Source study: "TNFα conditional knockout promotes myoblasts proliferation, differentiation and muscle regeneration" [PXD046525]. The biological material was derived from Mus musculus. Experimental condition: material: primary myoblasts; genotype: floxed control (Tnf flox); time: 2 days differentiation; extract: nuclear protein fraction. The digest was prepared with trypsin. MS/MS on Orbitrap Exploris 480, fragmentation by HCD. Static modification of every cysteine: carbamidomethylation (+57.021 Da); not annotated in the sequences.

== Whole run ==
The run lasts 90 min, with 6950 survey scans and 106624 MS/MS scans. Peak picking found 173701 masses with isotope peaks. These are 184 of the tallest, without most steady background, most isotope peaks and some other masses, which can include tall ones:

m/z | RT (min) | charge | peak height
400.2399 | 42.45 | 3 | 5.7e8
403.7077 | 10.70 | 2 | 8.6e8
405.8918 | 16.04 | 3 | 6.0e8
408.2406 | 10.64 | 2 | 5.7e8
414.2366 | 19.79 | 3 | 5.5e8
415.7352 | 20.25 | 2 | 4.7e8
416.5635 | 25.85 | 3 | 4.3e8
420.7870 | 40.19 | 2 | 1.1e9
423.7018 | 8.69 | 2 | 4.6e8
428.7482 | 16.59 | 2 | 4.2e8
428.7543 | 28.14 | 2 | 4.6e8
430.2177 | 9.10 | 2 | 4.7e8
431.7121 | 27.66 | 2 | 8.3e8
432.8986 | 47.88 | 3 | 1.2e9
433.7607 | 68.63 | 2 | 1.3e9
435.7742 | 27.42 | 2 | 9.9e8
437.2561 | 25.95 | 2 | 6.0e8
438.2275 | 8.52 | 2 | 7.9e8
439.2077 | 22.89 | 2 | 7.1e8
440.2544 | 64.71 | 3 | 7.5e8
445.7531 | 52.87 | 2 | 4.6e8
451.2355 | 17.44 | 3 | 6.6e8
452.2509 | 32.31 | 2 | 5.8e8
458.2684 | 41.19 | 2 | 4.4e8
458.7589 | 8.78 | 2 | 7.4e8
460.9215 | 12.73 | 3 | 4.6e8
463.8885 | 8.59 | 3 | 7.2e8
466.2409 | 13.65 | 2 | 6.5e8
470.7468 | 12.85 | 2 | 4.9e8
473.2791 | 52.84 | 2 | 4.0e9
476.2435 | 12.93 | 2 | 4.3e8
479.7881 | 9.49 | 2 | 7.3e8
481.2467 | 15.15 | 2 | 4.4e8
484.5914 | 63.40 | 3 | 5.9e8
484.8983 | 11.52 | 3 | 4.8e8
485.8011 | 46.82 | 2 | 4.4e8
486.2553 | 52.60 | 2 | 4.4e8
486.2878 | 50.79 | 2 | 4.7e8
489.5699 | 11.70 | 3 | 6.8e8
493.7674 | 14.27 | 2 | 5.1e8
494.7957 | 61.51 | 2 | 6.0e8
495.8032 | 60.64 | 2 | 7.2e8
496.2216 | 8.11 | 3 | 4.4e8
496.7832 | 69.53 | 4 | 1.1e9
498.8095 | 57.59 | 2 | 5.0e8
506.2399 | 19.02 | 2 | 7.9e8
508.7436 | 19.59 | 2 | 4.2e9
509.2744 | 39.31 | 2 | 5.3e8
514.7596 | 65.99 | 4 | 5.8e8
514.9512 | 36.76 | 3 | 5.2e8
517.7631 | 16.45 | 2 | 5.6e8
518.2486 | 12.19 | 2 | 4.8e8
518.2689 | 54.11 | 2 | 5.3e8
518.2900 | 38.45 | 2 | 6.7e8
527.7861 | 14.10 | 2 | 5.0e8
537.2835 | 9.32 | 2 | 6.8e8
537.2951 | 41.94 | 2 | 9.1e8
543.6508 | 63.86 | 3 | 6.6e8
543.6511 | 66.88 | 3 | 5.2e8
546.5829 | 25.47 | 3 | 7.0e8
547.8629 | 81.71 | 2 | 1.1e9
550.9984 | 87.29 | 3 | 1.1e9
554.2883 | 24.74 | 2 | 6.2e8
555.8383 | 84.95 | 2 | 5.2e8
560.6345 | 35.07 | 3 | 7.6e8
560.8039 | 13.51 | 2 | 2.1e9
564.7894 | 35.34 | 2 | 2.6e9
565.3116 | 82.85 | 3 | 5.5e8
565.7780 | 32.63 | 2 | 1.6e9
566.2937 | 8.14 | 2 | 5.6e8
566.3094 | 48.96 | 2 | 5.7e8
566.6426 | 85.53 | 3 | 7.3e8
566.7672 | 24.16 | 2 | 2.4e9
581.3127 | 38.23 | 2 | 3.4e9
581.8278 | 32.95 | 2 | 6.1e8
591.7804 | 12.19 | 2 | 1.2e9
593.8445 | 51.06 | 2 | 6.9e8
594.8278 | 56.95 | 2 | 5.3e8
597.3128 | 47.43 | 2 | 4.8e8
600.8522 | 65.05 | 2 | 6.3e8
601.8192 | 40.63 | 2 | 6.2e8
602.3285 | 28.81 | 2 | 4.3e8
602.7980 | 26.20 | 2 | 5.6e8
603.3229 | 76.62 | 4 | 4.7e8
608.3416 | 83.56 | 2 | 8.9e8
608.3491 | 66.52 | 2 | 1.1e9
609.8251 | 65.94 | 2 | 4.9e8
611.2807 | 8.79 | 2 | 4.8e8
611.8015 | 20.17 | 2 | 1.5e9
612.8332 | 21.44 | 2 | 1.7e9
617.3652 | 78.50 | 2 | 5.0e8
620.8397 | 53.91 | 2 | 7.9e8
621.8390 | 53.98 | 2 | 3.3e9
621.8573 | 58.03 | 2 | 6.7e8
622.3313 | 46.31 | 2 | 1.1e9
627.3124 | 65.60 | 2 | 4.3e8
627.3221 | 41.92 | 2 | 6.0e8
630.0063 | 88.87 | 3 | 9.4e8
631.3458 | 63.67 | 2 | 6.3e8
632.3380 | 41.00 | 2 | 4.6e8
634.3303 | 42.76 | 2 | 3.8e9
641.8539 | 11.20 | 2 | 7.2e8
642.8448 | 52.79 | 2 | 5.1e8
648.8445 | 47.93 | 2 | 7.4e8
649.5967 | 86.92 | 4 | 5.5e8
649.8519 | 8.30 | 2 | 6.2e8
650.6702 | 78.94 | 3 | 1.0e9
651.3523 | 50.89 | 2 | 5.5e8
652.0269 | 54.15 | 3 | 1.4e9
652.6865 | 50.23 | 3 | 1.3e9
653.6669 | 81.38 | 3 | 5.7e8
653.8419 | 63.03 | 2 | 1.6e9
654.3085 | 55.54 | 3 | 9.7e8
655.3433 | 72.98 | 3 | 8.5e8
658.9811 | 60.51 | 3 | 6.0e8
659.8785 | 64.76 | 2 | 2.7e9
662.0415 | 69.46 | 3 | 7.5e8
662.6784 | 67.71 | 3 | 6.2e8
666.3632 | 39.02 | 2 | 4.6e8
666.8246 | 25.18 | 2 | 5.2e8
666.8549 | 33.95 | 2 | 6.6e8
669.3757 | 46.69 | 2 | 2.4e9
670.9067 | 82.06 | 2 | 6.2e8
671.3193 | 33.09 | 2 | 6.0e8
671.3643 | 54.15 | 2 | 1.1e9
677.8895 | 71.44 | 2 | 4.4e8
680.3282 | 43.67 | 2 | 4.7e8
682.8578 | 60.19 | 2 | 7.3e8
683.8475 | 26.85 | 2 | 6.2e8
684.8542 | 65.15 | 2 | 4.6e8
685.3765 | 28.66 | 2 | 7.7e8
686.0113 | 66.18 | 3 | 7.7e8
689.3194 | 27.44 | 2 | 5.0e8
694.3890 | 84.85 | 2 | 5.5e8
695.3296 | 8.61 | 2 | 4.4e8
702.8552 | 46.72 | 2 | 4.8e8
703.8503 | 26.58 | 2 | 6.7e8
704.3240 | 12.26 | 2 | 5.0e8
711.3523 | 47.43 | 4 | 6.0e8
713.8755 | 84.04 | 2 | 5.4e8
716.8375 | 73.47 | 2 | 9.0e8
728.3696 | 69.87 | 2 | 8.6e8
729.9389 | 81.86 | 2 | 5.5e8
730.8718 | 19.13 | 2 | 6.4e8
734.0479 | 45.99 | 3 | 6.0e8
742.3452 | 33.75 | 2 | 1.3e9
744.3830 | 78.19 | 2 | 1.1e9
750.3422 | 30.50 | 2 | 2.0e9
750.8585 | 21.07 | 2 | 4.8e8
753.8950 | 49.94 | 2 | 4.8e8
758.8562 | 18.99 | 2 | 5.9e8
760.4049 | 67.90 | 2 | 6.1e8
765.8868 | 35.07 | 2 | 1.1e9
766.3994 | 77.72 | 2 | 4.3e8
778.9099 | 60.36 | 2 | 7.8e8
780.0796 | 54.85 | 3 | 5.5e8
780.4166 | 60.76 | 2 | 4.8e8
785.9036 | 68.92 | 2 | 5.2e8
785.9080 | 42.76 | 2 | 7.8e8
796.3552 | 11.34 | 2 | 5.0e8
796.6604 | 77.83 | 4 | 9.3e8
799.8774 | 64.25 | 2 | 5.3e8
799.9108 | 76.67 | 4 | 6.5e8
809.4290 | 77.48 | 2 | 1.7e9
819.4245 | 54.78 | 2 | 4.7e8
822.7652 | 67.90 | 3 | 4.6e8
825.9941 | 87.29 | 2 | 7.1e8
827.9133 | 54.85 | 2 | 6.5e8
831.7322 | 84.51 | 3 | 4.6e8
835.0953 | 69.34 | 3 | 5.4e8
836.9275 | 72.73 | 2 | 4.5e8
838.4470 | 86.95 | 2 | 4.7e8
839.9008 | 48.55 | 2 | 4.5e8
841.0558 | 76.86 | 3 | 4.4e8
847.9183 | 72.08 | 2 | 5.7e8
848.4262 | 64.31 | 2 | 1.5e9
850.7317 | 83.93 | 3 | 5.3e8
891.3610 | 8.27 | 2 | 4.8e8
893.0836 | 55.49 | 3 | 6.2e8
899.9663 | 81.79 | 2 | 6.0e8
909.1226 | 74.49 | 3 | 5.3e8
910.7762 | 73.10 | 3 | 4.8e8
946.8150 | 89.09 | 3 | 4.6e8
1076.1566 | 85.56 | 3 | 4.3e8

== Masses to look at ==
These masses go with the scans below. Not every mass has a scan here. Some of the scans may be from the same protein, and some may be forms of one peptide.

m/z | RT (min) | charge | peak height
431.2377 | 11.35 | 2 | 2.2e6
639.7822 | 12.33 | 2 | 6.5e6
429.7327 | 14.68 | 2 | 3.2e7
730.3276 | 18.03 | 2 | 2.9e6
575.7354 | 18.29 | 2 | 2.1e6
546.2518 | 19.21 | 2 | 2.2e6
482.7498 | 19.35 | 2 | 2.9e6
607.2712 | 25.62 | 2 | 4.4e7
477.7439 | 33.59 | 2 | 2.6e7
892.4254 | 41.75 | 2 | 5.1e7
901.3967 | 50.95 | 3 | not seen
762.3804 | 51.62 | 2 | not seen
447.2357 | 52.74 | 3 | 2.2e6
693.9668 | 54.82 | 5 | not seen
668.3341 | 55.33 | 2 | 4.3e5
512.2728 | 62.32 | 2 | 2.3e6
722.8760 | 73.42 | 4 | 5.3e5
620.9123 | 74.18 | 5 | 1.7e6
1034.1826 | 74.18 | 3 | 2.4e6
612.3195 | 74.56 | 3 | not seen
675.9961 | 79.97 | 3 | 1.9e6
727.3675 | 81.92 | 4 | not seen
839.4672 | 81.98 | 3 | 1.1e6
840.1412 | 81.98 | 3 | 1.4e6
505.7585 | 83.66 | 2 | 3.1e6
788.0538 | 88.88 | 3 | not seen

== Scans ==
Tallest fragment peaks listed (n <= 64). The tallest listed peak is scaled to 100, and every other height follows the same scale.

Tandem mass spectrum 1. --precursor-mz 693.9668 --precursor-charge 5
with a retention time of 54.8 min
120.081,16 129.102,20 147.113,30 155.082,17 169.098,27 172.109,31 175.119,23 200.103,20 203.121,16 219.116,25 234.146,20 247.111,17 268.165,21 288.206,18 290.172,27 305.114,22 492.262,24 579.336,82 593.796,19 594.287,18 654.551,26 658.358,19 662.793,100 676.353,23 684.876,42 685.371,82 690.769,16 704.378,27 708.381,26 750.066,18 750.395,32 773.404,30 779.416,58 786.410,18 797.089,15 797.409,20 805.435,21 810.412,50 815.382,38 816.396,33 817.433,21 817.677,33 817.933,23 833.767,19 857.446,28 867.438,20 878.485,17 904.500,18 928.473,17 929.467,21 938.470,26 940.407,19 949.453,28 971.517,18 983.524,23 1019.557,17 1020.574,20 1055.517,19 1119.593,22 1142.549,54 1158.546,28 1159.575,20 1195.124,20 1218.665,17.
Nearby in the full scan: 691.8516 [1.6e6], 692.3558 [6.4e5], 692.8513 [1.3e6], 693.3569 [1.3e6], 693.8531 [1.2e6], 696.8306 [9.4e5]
Best hit: QAPTASPASSAGHAVEVRPGLYLGGAAAVAEPGHLR
Probability correct: 90%
Alternatives: none in contention
Ion assignments: y_1 = 175.119, y_2 = 288.206, y_5 = 579.336, y_5(2+) = 290.172, y_6 = 708.381, y_7 = 779.416, y_8 = 878.485, y_10 = 1020.574, b_2 = 200.103, b_24(3+) = 773.404, y_17-NH3(2+) = 817.933, a_2 = 172.109, PGL internal = 268.165

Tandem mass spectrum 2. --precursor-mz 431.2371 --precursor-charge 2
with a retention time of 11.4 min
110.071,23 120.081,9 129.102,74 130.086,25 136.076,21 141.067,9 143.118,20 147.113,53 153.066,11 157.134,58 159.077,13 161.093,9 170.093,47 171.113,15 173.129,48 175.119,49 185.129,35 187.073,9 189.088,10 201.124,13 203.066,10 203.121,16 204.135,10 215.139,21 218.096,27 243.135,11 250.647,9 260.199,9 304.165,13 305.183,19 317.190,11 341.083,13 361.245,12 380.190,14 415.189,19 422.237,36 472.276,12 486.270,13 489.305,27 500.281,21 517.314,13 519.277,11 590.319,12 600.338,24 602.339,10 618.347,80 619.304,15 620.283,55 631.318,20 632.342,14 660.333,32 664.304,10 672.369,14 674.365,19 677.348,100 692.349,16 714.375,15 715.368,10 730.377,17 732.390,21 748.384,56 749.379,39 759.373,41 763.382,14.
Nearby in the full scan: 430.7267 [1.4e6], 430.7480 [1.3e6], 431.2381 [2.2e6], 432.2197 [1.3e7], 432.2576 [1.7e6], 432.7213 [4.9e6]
Best hit: LASADVTGK
Probability correct: 99%
Alternatives: none in contention
Ion assignments: y_1 = 147.113, y_2 = 204.135, y_3 = 305.183, y_5 = 519.277, y_6 = 590.319, y_7 = 677.348, y_8 = 748.384, b_2 = 185.129, b_8 = 715.368, y_1-H2O = 129.102, y_1-NH3 = 130.086, y_8-H2O = 730.377, a_2 = 157.134, parent-H2O(2+) = 422.237

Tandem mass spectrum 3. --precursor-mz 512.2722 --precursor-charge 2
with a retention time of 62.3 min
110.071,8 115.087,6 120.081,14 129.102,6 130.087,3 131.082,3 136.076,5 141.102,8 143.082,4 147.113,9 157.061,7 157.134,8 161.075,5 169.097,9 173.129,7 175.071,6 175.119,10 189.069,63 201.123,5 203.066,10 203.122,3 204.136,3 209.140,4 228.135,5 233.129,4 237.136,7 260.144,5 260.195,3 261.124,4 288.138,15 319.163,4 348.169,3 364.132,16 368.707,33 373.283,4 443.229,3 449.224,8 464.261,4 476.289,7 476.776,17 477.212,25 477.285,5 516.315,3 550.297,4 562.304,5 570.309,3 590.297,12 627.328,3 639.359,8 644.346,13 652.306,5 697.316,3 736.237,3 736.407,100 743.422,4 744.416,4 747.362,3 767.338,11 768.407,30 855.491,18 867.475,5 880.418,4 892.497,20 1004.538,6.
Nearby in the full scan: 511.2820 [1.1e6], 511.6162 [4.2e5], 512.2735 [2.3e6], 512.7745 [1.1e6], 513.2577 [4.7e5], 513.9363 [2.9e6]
Best hit: no reliable match

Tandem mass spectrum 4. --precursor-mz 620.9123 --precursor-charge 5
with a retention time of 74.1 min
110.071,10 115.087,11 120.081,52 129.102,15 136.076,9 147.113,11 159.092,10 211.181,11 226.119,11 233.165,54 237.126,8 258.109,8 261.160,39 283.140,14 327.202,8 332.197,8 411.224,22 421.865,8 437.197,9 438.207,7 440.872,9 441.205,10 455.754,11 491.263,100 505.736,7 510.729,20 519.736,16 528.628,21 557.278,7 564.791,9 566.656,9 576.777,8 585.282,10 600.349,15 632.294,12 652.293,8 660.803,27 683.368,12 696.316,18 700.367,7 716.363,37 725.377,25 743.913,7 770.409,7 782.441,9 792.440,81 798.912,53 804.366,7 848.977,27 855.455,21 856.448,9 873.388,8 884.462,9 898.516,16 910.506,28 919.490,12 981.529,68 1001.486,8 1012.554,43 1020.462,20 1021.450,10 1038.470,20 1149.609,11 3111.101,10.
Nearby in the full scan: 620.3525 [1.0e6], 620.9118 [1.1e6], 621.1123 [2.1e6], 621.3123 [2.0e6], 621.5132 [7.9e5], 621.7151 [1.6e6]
Best hit: AEHSHELSFPQGAIFSNVHPSVEPGWLK
Probability correct: 90%
Alternatives: none in contention
Ion assignments: y_1 = 147.113, y_5 = 600.349, y_9 = 1012.554, y_10 = 1149.609, y_13(2+) = 725.377, y_14(2+) = 798.912, y_15(2+) = 855.455, y_17(2+) = 919.490, b_7 = 804.366, b_9 = 1038.470, b_9(2+) = 519.736, b_11(2+) = 632.294, b_11(3+) = 421.865, b_12(2+) = 660.803, b_12(3+) = 440.872, b_13(2+) = 696.316, y_1-H2O = 129.102, b_8-H2O = 873.388, b_8-H2O(2+) = 437.197, b_9-H2O = 1020.462, b_9-H2O(2+) = 510.729, b_12-NH3(2+) = 652.293, PQG internal = 283.140, AIF internal = 332.197, SNVH internal = 438.207, H immonium = 110.071, F immonium = 120.081, W immonium = 159.092, b_12(3+) isotope = 441.205

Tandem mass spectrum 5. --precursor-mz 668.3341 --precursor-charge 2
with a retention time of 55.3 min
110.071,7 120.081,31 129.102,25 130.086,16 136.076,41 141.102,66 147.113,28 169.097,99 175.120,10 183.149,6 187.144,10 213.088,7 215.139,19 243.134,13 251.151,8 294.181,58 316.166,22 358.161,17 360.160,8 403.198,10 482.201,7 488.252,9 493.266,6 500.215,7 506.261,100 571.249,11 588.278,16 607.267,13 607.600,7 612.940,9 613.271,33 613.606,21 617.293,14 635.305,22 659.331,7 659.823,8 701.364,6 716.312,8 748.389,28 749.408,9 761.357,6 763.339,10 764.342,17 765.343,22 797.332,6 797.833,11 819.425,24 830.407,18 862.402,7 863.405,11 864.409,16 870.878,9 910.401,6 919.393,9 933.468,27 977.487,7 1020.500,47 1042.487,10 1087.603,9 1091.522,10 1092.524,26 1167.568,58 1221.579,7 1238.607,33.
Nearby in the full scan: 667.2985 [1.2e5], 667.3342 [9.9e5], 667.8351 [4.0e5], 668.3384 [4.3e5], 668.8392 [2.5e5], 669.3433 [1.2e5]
Best hit: PAFSNALEPDFK
Probability correct: 99%
Alternatives: none in contention
Ion assignments: y_1 = 147.113, y_2 = 294.181, y_4 = 506.261, y_5 = 635.305, y_6 = 748.389, y_7 = 819.425, y_8 = 933.468, y_9 = 1020.500, y_10 = 1167.568, y_11 = 1238.607, b_2 = 169.097, b_3 = 316.166, b_4 = 403.198, b_6 = 588.278, b_7 = 701.364, b_8 = 830.407, b_10 = 1042.487, y_1-H2O = 129.102, y_1-NH3 = 130.086, y_4-H2O = 488.252, y_5-H2O = 617.293, y_11-NH3 = 1221.579, b_5-NH3 = 500.215, b_6-NH3 = 571.249, a_2 = 141.102, parent-H2O(2+) = 659.331, parent-NH3(2+) = 659.823, PD internal = 213.088, LE-CO internal = 215.139, LE internal = 243.134, F immonium = 120.081

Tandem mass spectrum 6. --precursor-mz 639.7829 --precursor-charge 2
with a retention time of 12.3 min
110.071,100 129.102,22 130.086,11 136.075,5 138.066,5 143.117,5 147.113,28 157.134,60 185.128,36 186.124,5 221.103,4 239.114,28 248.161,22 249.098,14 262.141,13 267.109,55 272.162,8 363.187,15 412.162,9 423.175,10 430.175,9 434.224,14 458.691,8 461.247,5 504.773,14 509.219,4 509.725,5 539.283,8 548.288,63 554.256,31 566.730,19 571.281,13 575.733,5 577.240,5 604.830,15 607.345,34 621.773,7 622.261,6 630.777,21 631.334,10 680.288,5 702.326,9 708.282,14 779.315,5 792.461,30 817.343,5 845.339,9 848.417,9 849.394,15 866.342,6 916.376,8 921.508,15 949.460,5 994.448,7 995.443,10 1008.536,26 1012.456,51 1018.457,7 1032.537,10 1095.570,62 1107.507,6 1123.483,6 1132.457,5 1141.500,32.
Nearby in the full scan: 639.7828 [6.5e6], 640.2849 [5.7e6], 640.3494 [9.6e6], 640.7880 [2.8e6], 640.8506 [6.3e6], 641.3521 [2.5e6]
Best hit: HEYFMHATDK
Probability correct: 99%
Alternatives: none in contention
Ion assignments: y_1 = 147.113, y_2 = 262.141, y_3 = 363.187, y_4 = 434.224, y_5 = 571.281, y_6 = 702.326, y_7 = 849.394, y_8 = 1012.456, y_9 = 1141.500, b_2 = 267.109, b_3 = 430.175, b_4 = 577.240, b_5 = 708.282, b_6 = 845.339, b_6(2+) = 423.175, b_7 = 916.376, b_7(2+) = 458.691, b_8(2+) = 509.219, b_9 = 1132.457, b_9(2+) = 566.730, y_1-H2O = 129.102, y_1-NH3 = 130.086, y_5-NH3 = 554.256, y_8-H2O = 994.448, y_9-H2O = 1123.483, b_2-H2O = 249.098, b_3-H2O = 412.162, a_2 = 239.114, a_5 = 680.288, a_6 = 817.343, parent-H2O(2+) = 630.777, H immonium = 110.071, Y immonium = 136.075, b_8(2+) isotope = 509.725
Further peaks fit a co-eluting peptide: ALSSEGKPYVTK, charge 2, m/z 640.35; its peaks: b_2 = 185.128, y_2 = 248.161, b_3 = 272.162, y_5 = 607.345, y_7 = 792.461, y_8 = 921.508, y_9 = 1008.536, b_10 = 1032.537, y_10 = 1095.570

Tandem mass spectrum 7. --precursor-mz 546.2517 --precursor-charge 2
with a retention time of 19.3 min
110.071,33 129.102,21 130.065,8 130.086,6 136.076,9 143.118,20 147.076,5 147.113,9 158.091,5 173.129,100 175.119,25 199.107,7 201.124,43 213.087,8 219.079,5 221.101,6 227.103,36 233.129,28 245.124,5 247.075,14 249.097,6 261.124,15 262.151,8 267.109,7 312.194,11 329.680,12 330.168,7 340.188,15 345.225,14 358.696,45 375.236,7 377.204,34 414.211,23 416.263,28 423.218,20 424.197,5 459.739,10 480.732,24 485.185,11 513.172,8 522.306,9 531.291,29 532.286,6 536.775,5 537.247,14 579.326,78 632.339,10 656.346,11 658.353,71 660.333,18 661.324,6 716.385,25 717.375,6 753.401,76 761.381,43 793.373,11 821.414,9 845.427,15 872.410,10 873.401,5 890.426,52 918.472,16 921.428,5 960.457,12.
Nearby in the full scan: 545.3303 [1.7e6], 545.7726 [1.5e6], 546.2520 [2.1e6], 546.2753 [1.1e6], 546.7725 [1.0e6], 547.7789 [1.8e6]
Best hit: MDEHGFISR
Probability correct: 99%
Alternatives: none in contention
Ion assignments: y_1 = 175.119, y_2 = 262.151, y_3 = 375.236, y_4 = 522.306, y_5 = 579.326, y_6 = 716.385, y_6(2+) = 358.696, y_7 = 845.427, y_7(2+) = 423.218, y_8 = 960.457, y_8(2+) = 480.732, b_2 = 247.075, b_4 = 513.172, y_1-NH3 = 158.091, y_2-NH3 = 245.124, y_7-H2O(2+) = 414.211, a_2 = 219.079, a_4 = 485.185, parent-H2O(2+) = 537.247, H immonium = 110.071
Further peaks fit a co-eluting peptide: SSPYPTDVAR, charge 2, m/z 546.77; its peaks: y_3 = 345.225, y_6 = 658.353, y_7 = 821.414, y_8 = 918.472

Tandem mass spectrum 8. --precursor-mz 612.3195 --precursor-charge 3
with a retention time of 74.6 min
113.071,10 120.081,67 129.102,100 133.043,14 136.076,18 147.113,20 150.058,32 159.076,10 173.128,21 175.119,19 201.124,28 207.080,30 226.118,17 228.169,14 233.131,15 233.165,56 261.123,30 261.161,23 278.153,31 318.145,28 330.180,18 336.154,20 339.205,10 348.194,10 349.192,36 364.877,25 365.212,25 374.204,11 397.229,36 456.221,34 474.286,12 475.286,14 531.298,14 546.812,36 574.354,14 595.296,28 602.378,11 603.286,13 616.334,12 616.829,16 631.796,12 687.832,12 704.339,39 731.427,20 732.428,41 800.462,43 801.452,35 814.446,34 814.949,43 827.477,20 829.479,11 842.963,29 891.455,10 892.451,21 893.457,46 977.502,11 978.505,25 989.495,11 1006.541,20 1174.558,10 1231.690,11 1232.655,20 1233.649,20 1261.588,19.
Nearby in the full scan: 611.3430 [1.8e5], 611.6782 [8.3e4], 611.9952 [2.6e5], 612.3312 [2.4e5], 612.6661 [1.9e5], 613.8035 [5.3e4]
Best hit: IFSLLSGEGNITFN(+0.98)GHK
Probability correct: 95%
Alternatives: none in contention
Ion assignments: y_1 = 147.113, y_4 = 456.221, y_5 = 603.286, y_6 = 704.339, y_11 = 1174.558, y_12 = 1261.588, y_13(2+) = 687.832, b_2 = 261.161, b_3 = 348.194, b_5 = 574.354, b_12 = 1232.655, y_1-H2O = 129.102, b_3-H2O = 330.180, a_2 = 233.165, F immonium = 120.081, b_12 isotope = 1233.649

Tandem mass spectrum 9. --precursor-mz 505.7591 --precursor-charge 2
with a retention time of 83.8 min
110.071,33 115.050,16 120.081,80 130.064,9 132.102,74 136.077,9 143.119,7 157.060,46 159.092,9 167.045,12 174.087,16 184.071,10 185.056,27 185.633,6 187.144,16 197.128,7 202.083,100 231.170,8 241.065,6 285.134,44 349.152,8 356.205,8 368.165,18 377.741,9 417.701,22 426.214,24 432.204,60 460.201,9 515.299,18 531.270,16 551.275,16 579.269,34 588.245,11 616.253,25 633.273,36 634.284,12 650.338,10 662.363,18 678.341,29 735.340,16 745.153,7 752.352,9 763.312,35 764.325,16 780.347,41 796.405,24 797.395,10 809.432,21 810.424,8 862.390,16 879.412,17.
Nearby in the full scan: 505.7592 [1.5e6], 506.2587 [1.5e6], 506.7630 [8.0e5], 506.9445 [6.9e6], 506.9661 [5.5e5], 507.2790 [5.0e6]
Best hit: SNFFHFVL
Probability correct: 99%
Alternatives: none in contention
Ion assignments: y_1 = 132.102, y_2 = 231.170, y_4 = 515.299, y_5 = 662.363, y_6 = 809.432, b_2 = 202.083, b_3 = 349.152, b_5 = 633.273, b_6 = 780.347, b_7 = 879.412, b_2-H2O = 184.071, b_2-NH3 = 185.056, b_5-NH3 = 616.253, b_6-NH3 = 763.312, b_7-NH3 = 862.390, a_2 = 174.087, a_6 = 752.352, FH internal = 285.134, FFH internal = 432.204, FHFV internal = 531.270, FFHF internal = 579.269, H immonium = 110.071, F immonium = 120.081

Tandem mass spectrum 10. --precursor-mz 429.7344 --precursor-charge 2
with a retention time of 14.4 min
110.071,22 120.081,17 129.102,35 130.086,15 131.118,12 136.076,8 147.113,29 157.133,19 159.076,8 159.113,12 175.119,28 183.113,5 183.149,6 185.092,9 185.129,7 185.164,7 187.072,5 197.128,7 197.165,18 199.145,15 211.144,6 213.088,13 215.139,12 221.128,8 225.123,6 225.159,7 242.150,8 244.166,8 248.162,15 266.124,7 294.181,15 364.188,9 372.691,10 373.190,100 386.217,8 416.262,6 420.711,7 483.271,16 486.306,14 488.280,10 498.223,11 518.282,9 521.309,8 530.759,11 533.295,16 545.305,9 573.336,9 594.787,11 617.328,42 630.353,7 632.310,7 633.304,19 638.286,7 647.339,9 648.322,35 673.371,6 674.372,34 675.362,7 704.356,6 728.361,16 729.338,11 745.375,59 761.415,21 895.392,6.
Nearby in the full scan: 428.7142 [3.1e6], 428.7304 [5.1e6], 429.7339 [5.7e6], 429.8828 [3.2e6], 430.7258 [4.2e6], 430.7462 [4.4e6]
Best hit: LPDGVETK
Probability correct: 98%
Alternatives: none in contention
Ion assignments: y_1 = 147.113, y_2 = 248.162, y_5 = 533.295, y_6 = 648.322, y_7 = 745.375, y_7(2+) = 373.190, b_2 = 211.144, y_1-H2O = 129.102, y_1-NH3 = 130.086, y_7-H2O(2+) = 364.188, a_2 = 183.149, PDGVE internal = 498.223

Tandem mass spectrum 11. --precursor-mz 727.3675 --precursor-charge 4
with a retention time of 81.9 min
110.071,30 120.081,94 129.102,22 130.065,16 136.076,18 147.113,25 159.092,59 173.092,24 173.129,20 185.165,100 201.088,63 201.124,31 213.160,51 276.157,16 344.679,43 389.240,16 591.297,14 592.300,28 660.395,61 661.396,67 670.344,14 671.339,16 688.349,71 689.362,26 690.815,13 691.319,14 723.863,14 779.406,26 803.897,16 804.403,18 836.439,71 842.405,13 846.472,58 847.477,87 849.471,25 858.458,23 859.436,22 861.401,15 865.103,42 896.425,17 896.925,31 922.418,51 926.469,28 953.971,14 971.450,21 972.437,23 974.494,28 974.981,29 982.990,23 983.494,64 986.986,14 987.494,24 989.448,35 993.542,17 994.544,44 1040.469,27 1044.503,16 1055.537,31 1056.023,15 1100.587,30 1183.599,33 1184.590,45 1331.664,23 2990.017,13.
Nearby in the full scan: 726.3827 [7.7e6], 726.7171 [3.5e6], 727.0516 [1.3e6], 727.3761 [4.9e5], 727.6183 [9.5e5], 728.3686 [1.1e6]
Best hit: EALPSWLHWDPHSHILEGLPLDTDK
Probability correct: 99%
Alternatives: none in contention
Ion assignments: y_1 = 147.113, y_5 = 591.297, y_6 = 688.349, y_6(2+) = 344.679, y_8 = 858.458, y_9 = 987.494, y_10 = 1100.587, y_15(2+) = 836.439, y_17(2+) = 986.986, y_18(2+) = 1055.537, y_22(3+) = 865.103, y_24(3+) = 926.469, b_2 = 201.088, y_1-H2O = 129.102, y_6-H2O = 670.344, b_7-H2O = 779.406, b_18-H2O(2+) = 1044.503, a_2 = 173.092, H immonium = 110.071, W immonium = 159.092

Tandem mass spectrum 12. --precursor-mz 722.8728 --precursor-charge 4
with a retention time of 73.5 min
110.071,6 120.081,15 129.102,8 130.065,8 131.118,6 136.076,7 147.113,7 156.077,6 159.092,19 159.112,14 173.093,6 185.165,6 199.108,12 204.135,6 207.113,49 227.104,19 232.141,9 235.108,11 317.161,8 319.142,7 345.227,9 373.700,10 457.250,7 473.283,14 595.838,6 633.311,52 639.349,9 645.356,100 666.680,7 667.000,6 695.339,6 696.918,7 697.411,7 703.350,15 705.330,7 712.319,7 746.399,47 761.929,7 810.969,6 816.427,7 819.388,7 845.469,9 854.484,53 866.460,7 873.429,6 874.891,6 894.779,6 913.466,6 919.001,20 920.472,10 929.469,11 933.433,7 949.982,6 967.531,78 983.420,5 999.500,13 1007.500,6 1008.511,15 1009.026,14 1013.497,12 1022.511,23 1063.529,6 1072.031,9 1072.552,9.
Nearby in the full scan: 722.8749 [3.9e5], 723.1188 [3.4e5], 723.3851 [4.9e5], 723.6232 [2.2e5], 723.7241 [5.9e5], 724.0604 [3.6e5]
Best hit: EAINILSHLPSHHYSTGWVLCQIGR
Probability correct: 90%
Alternatives: none in contention
Ion assignments: y_2 = 232.141, y_3 = 345.227, y_4 = 473.283, y_5 = 633.311, y_5(2+) = 317.161, y_6 = 746.399, y_6(2+) = 373.700, y_7 = 845.469, y_24(3+) = 920.472, b_17(2+) = 929.469, b_18(2+) = 1022.511, b_19(2+) = 1072.031, b_18-H2O(2+) = 1013.497, b_19-NH3(2+) = 1063.529, a_2 = 173.093, H immonium = 110.071, Y immonium = 136.076, W immonium = 159.092

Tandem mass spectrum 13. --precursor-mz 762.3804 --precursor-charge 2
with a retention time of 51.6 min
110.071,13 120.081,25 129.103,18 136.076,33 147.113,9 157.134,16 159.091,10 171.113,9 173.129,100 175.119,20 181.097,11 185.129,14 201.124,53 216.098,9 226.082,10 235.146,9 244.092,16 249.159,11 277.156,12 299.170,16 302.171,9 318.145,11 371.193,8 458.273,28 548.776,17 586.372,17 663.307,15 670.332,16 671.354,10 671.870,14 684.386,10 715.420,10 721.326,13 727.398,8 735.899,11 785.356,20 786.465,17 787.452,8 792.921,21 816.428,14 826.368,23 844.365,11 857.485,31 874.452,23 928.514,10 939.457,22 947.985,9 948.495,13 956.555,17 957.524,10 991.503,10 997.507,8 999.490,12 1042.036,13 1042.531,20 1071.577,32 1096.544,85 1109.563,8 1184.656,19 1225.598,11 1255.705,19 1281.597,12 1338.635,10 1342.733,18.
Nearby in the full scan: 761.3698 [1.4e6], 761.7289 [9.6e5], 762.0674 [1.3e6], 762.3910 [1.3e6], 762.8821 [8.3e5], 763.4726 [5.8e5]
Best hit: ALNEPTIDYGFQR
Probability correct: 99%
Alternatives: none in contention
Ion assignments: y_1 = 175.119, y_5 = 670.332, y_6 = 785.356, y_8 = 999.490, y_9 = 1096.544, y_9(2+) = 548.776, b_2 = 185.129, b_3 = 299.170, a_2 = 157.134, F immonium = 120.081, Y immonium = 136.076

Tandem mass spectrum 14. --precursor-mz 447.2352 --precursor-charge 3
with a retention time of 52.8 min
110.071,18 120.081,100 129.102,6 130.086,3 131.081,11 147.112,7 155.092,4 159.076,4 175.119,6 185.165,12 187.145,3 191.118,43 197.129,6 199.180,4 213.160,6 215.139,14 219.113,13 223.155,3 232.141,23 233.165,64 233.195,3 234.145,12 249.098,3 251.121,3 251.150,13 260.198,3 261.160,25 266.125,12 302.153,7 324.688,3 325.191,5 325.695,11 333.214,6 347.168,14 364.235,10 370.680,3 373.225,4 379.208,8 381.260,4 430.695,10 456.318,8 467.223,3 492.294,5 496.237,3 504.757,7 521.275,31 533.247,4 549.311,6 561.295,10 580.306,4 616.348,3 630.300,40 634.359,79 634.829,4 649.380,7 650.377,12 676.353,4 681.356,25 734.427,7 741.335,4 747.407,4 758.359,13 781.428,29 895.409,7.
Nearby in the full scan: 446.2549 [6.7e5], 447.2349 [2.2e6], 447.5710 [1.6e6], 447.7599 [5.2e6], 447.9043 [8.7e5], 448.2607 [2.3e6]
Best hit: AFLLHQPWN(+0.98)GR
Probability correct: 99%
Alternatives: none in contention
Ion assignments: y_1 = 175.119, y_2 = 232.141, y_3 = 347.168, y_4 = 533.247, y_5 = 630.300, y_6 = 758.359, y_7 = 895.409, y_8(2+) = 504.757, y_9(2+) = 561.295, y_10(2+) = 634.829, b_2 = 219.113, y_6-NH3 = 741.335, y_8-NH3(2+) = 496.237, a_2 = 191.118, LLH internal = 364.235, LHQ internal = 379.208, LLHQ internal = 492.294, H immonium = 110.071, F immonium = 120.081

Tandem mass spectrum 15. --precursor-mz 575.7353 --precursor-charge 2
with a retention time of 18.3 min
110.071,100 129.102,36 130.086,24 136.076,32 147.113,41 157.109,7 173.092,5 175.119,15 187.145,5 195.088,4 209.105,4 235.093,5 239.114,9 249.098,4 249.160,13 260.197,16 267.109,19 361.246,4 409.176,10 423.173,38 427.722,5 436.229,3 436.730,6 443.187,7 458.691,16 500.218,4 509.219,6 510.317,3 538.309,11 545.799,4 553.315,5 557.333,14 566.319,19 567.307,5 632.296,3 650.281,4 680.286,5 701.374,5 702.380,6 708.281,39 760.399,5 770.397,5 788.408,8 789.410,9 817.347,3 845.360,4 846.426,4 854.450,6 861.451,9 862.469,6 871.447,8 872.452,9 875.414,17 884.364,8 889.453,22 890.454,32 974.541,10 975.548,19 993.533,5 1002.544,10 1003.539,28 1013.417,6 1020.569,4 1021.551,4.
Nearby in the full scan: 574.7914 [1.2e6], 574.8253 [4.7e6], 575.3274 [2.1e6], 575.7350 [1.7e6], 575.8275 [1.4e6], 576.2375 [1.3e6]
Against scan 6, the neutral mass is about 128.10 Da lighter. The peaks in common include that scan's b_2, b_5, b_6(2+), b_7(2+) and b_8(2+). Shifted by that mass: scan 6's y_3 to 235.093 (y_2 here), y_5 to 443.187 (y_4 here), y_8 to 884.364 (y_7 here).
Best hit: HEYFMHATD
Probability correct: 98%
Alternatives: none in contention
Ion assignments: y_2 = 235.093, y_4 = 443.187, y_7 = 884.364, b_2 = 267.109, b_5 = 708.281, b_6(2+) = 423.173, b_7(2+) = 458.691, b_8(2+) = 509.219, b_2-H2O = 249.098, a_2 = 239.114, a_5 = 680.286, H immonium = 110.071, Y immonium = 136.076

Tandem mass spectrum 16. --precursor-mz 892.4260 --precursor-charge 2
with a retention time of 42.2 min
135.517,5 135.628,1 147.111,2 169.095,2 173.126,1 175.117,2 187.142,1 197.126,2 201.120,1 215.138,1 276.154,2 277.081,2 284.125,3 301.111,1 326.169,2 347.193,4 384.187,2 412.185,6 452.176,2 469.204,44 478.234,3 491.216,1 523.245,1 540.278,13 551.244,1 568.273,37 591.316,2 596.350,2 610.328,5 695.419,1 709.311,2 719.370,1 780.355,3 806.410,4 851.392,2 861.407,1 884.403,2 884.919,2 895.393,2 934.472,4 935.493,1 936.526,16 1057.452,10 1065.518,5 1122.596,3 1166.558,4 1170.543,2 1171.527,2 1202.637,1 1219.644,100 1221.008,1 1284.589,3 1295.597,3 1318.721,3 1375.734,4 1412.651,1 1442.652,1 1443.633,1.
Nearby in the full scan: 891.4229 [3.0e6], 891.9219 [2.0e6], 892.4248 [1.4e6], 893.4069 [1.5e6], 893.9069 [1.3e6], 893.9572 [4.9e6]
Best hit: no reliable match

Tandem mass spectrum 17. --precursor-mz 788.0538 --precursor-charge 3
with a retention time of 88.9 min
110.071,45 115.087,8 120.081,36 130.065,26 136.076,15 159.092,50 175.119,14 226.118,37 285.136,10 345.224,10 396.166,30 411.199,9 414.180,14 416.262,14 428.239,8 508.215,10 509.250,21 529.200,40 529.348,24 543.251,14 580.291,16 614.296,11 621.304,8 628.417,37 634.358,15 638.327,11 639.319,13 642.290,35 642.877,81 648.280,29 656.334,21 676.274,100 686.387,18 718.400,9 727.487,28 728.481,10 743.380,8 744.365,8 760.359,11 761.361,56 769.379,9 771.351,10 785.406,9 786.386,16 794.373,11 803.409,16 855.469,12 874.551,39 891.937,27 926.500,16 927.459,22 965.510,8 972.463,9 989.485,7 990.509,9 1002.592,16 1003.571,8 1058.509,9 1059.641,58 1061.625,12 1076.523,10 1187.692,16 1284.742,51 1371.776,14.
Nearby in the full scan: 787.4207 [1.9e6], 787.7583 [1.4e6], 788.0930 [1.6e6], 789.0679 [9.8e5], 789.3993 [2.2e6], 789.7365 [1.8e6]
Best hit: (-17.03)-QFHLAPVMDDAEVAHWFLPR
Probability correct: 90%
Alternatives: none in contention
Ion assignments: y_1 = 175.119, y_5 = 718.400, y_6 = 855.469, y_6(2+) = 428.239, y_7 = 926.500, y_15(2+) = 891.937, y_16(2+) = 927.459, y_17(3+) = 656.334, b_3 = 396.166, b_4 = 509.250, b_5 = 580.291, H immonium = 110.071, F immonium = 120.081, W immonium = 159.092

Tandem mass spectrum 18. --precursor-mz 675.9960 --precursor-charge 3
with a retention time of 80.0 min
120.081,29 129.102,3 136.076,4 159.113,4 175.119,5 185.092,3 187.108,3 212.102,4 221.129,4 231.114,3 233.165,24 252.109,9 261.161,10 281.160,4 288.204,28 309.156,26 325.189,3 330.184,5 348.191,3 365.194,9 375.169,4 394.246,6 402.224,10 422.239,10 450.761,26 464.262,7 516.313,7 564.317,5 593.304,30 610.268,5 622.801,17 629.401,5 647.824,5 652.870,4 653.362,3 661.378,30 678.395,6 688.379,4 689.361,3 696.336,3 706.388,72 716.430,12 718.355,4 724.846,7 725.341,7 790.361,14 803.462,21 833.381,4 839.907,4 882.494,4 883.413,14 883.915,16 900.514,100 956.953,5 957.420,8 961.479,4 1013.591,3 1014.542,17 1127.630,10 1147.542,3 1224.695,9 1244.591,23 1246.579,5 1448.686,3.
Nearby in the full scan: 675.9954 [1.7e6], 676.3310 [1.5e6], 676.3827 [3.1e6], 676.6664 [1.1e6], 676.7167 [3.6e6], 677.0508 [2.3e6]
Best hit: IFSVMGFPADKDWEDIR
Probability correct: 99%
Alternatives: none in contention
Ion assignments: y_1 = 175.119, y_2 = 288.204, y_5 = 718.355, y_6 = 833.381, y_7 = 961.479, y_9 = 1147.542, y_10 = 1244.591, y_10(2+) = 622.801, y_11(2+) = 696.336, y_12 = 1448.686, y_12(2+) = 724.846, y_13(2+) = 790.361, y_14(2+) = 839.907, y_15(2+) = 883.413, y_16(2+) = 956.953, b_2 = 261.161, b_3 = 348.191, b_3-H2O = 330.184, a_2 = 233.165, SVMG internal = 375.169, F immonium = 120.081, y_15(2+) isotope = 883.915
Further peaks fit a co-eluting peptide: NHLVEIPPNLPSSLVELR, charge 3, m/z 676.38; its peaks: b_2 = 252.109, b_3 = 365.194, b_4 = 464.262, y_4 = 516.313, b_5 = 593.304, y_5 = 629.401, b_6 = 706.388, y_6 = 716.430, y_7 = 803.462, y_8 = 900.514, b_9 = 1014.542, b_10 = 1127.630, y_11 = 1224.695

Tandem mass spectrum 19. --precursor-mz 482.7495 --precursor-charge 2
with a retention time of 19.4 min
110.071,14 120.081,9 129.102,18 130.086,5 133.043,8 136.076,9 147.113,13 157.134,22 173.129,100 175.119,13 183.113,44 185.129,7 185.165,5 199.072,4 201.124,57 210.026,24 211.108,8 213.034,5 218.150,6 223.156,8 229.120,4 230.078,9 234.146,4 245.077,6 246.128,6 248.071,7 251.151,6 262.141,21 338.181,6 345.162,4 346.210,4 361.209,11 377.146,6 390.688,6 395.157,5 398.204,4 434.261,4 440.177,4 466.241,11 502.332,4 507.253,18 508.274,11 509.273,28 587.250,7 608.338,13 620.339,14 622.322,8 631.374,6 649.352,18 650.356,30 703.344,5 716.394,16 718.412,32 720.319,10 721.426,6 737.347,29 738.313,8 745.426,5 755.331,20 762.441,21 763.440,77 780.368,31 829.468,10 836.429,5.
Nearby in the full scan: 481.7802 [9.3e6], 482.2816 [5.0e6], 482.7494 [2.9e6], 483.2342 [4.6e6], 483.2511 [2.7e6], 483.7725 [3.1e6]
Best hit: AICLSTGSR
Probability correct: 90%
Alternatives: none in contention
Ion assignments: y_1 = 175.119, y_5 = 507.253, y_6 = 620.339, y_7 = 780.368, y_7(2+) = 390.688, b_2 = 185.129, b_3 = 345.162, b_7 = 703.344, a_2 = 157.134, C(cam) immonium = 133.043
Further peaks fit a co-eluting peptide: EVDNFVDK, charge 2, m/z 483.23; its peaks: y_1 = 147.113, b_2 = 229.120, y_2 = 262.141, y_3 = 361.209, y_4 = 508.274, y_5 = 622.322, y_6 = 737.347

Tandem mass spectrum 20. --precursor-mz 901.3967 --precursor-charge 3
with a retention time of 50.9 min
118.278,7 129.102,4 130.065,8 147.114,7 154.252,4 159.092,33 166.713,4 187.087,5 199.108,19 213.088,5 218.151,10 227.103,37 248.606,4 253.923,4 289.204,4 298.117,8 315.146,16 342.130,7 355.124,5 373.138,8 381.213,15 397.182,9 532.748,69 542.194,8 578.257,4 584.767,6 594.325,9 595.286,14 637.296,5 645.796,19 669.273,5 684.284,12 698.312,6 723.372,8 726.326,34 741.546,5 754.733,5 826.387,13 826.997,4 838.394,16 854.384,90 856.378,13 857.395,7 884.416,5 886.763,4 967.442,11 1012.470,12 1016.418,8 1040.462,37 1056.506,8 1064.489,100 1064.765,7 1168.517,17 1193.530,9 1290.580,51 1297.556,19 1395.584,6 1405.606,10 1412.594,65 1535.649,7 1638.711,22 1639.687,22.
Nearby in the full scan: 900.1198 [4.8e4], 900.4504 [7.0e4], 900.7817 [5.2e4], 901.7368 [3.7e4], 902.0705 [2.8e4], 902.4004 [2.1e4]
Best hit: (-17.03)-QREPTMQWQEDPEPEDENVYAK
Probability correct: 99%
Alternatives: none in contention
Ion assignments: y_1 = 147.114, y_2 = 218.151, y_3 = 381.213, y_5 = 594.325, y_6 = 723.372, y_7 = 838.394, y_8 = 967.442, y_9 = 1064.489, y_9(2+) = 532.748, y_10 = 1193.530, y_11 = 1290.580, y_11(2+) = 645.796, y_12 = 1405.606, b_3 = 397.182, b_5 = 595.286, b_6 = 726.326, b_7 = 854.384, b_8 = 1040.462, b_9 = 1168.517, b_9(2+) = 584.767, b_10 = 1297.556, b_11 = 1412.594, b_13 = 1638.711, y_1-H2O = 129.102, b_5-NH3 = 578.257, b_11-NH3 = 1395.584, a_7 = 826.387, a_8 = 1012.470, PT internal = 199.108, DP internal = 213.088, EP internal = 227.103, QW internal = 315.146, EDP internal = 342.130, QED-H2O internal = 355.124, QED internal = 373.138, PEDENV internal = 684.284, W immonium = 159.092

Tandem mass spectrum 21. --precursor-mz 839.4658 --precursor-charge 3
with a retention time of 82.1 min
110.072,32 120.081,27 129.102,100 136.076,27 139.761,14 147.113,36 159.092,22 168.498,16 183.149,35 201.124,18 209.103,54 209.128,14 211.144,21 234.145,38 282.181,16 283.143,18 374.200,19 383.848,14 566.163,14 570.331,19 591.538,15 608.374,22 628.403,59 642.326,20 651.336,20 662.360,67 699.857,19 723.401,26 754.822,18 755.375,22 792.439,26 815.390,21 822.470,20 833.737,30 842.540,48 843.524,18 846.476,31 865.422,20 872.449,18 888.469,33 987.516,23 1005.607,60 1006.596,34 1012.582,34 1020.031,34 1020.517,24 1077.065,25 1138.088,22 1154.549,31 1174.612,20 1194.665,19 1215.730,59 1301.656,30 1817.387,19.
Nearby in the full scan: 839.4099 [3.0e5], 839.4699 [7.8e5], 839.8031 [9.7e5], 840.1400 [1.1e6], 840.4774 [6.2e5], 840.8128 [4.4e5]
Best hit: KLWLEAMDGKEPIYTLPAIISK
Probability correct: 99%
Alternatives: none in contention
Ion assignments: y_1 = 147.113, y_2 = 234.145, y_6 = 628.403, y_8 = 842.540, y_9 = 1005.607, y_11 = 1215.730, y_11(2+) = 608.374, y_20(2+) = 1138.088, y_21(2+) = 1194.665, b_8 = 987.516, b_11 = 1301.656, b_11(2+) = 651.336, b_12(2+) = 699.857, b_15(2+) = 888.469, y_1-H2O = 129.102, b_11-H2O(2+) = 642.326, b_18-H2O(2+) = 1020.031, b_18-NH3(2+) = 1020.517, b_19-NH3(2+) = 1077.065, PI-CO internal = 183.149, IS internal = 201.124, PI internal = 211.144, LPA internal = 282.181, Y immonium = 136.076, W immonium = 159.092

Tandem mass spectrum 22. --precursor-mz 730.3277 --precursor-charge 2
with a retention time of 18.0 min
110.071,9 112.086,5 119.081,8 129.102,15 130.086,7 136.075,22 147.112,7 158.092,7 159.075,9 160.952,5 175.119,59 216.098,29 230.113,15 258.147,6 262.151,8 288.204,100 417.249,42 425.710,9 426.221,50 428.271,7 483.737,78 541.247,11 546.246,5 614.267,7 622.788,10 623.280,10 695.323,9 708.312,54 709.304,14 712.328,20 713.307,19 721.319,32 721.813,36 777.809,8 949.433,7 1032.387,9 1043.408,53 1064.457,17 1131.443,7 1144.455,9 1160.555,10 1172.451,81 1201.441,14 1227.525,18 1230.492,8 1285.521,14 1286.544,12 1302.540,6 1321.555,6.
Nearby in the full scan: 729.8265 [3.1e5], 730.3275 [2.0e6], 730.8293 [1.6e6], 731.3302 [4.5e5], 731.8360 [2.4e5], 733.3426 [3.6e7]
Best hit: none found

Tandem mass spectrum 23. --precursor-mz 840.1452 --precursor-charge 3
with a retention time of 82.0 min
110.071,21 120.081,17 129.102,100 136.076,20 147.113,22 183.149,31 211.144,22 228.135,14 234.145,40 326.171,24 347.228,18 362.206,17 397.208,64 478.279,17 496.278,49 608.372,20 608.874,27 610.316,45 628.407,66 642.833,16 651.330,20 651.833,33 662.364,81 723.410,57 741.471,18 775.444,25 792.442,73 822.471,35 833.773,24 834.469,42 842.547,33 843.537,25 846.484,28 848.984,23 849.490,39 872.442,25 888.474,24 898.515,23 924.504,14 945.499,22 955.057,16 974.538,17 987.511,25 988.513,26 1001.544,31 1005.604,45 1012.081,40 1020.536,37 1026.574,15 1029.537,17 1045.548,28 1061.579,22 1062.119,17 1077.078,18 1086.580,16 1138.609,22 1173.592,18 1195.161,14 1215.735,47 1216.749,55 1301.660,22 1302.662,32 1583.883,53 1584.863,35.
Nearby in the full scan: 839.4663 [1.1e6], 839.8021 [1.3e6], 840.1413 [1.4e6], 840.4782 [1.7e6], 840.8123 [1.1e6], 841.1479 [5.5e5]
Best hit: KLWLEAMDGKEPIYTLPAIISK isolated at M+2
Probability correct: 90%
Alternatives: none in contention
Ion assignments: y_1 = 147.113, y_2 = 234.145, y_3 = 347.228, y_6 = 628.407, y_8 = 842.547, y_9 = 1005.604, y_11 = 1215.735, y_11(2+) = 608.372, y_16(2+) = 888.474, y_18(2+) = 988.513, b_8 = 987.511, b_11 = 1301.660, b_11(2+) = 651.330, y_1-H2O = 129.102, b_6-H2O = 723.410, b_18-NH3(2+) = 1020.536, b_19-NH3(2+) = 1077.078, Y immonium = 136.076, y_11(2+) isotope = 608.874, b_11(2+) isotope = 651.833, y_11 isotope = 1216.749, b_11 isotope = 1302.662

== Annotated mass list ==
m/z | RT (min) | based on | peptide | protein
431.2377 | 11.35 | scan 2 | LASADVTGK | Wdr11
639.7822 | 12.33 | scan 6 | HEYFMHATDK | Dag1
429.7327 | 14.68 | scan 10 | LPDGVETK | Hspb3
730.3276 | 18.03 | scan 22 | unlabelled | -
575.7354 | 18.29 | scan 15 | HEYFMHATD | Dag1
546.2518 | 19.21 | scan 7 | MDEHGFISR | Hspb3
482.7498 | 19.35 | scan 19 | AICLSTGSR | Arhgap42
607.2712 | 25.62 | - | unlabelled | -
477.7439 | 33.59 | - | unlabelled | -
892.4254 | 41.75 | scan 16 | unlabelled | -
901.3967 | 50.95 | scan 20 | (-17.03)-QREPTMQWQEDPEPEDENVYAK | Ndufb11
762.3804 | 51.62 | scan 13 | ALNEPTIDYGFQR | Ebf3 (or a close relative)
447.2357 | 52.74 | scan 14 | AFLLHQPWN(+0.98)GR | Wdr11
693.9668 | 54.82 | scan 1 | QAPTASPASSAGHAVEVRPGLYLGGAAAVAEPGHLR | Dusp12
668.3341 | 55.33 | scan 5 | PAFSNALEPDFK | Dag1
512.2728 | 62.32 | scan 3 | unlabelled | -
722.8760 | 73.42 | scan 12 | EAINILSHLPSHHYSTGWVLCQIGR | Cdc27
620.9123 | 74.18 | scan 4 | AEHSHELSFPQGAIFSNVHPSVEPGWLK | Arhgap42
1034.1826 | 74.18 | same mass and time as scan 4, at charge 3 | AEHSHELSFPQGAIFSNVHPSVEPGWLK | Arhgap42
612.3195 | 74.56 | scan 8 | IFSLLSGEGNITFN(+0.98)GHK | Wdr3
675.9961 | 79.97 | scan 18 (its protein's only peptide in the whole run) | IFSVMGFPADKDWEDIR | Cdk19 (rests on one peptide)
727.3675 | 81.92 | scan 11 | EALPSWLHWDPHSHILEGLPLDTDK | Dag1
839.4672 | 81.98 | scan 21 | KLWLEAMDGKEPIYTLPAIISK | Arhgap42
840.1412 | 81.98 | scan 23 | KLWLEAMDGKEPIYTLPAIISK isolated at M+2 | Arhgap42
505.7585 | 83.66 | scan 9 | SNFFHFVL | Ebf3 (or a close relative)
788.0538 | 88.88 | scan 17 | (-17.03)-QFHLAPVMDDAEVAHWFLPR | Nmt2

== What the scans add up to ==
- Scans 2 and 14: 2 peptides of WD repeat-containing protein 11 (Wdr11, Q8K1X1). These scans cover residues 86-94 and 856-866 of its 1223 residues.
- Scans 4, 19, 21 and 23: 3 peptides of Rho GTPase-activating protein 42 (Arhgap42, B2RQE8). These scans cover residues 329-350, 562-570 and 796-823 of its 841 residues.
- Scans 5, 6, 11 and 15: 4 peptides of Dystroglycan 1 (Dag1, Q62165). These scans cover residues 100-124, 571-580 and 688-699 of its 893 residues.
- Scans 7 and 10: 2 peptides of Heat shock protein beta-3 (Hspb3, Q9QZ57). These scans cover residues 108-116 and 124-131 of its 154 residues.
- Scans 9 and 13: 2 peptides of Transcription factor COE3 (Ebf3, O08791). These scans cover residues 65-72 and 347-359 of its 596 residues. Each could also come from a close relative.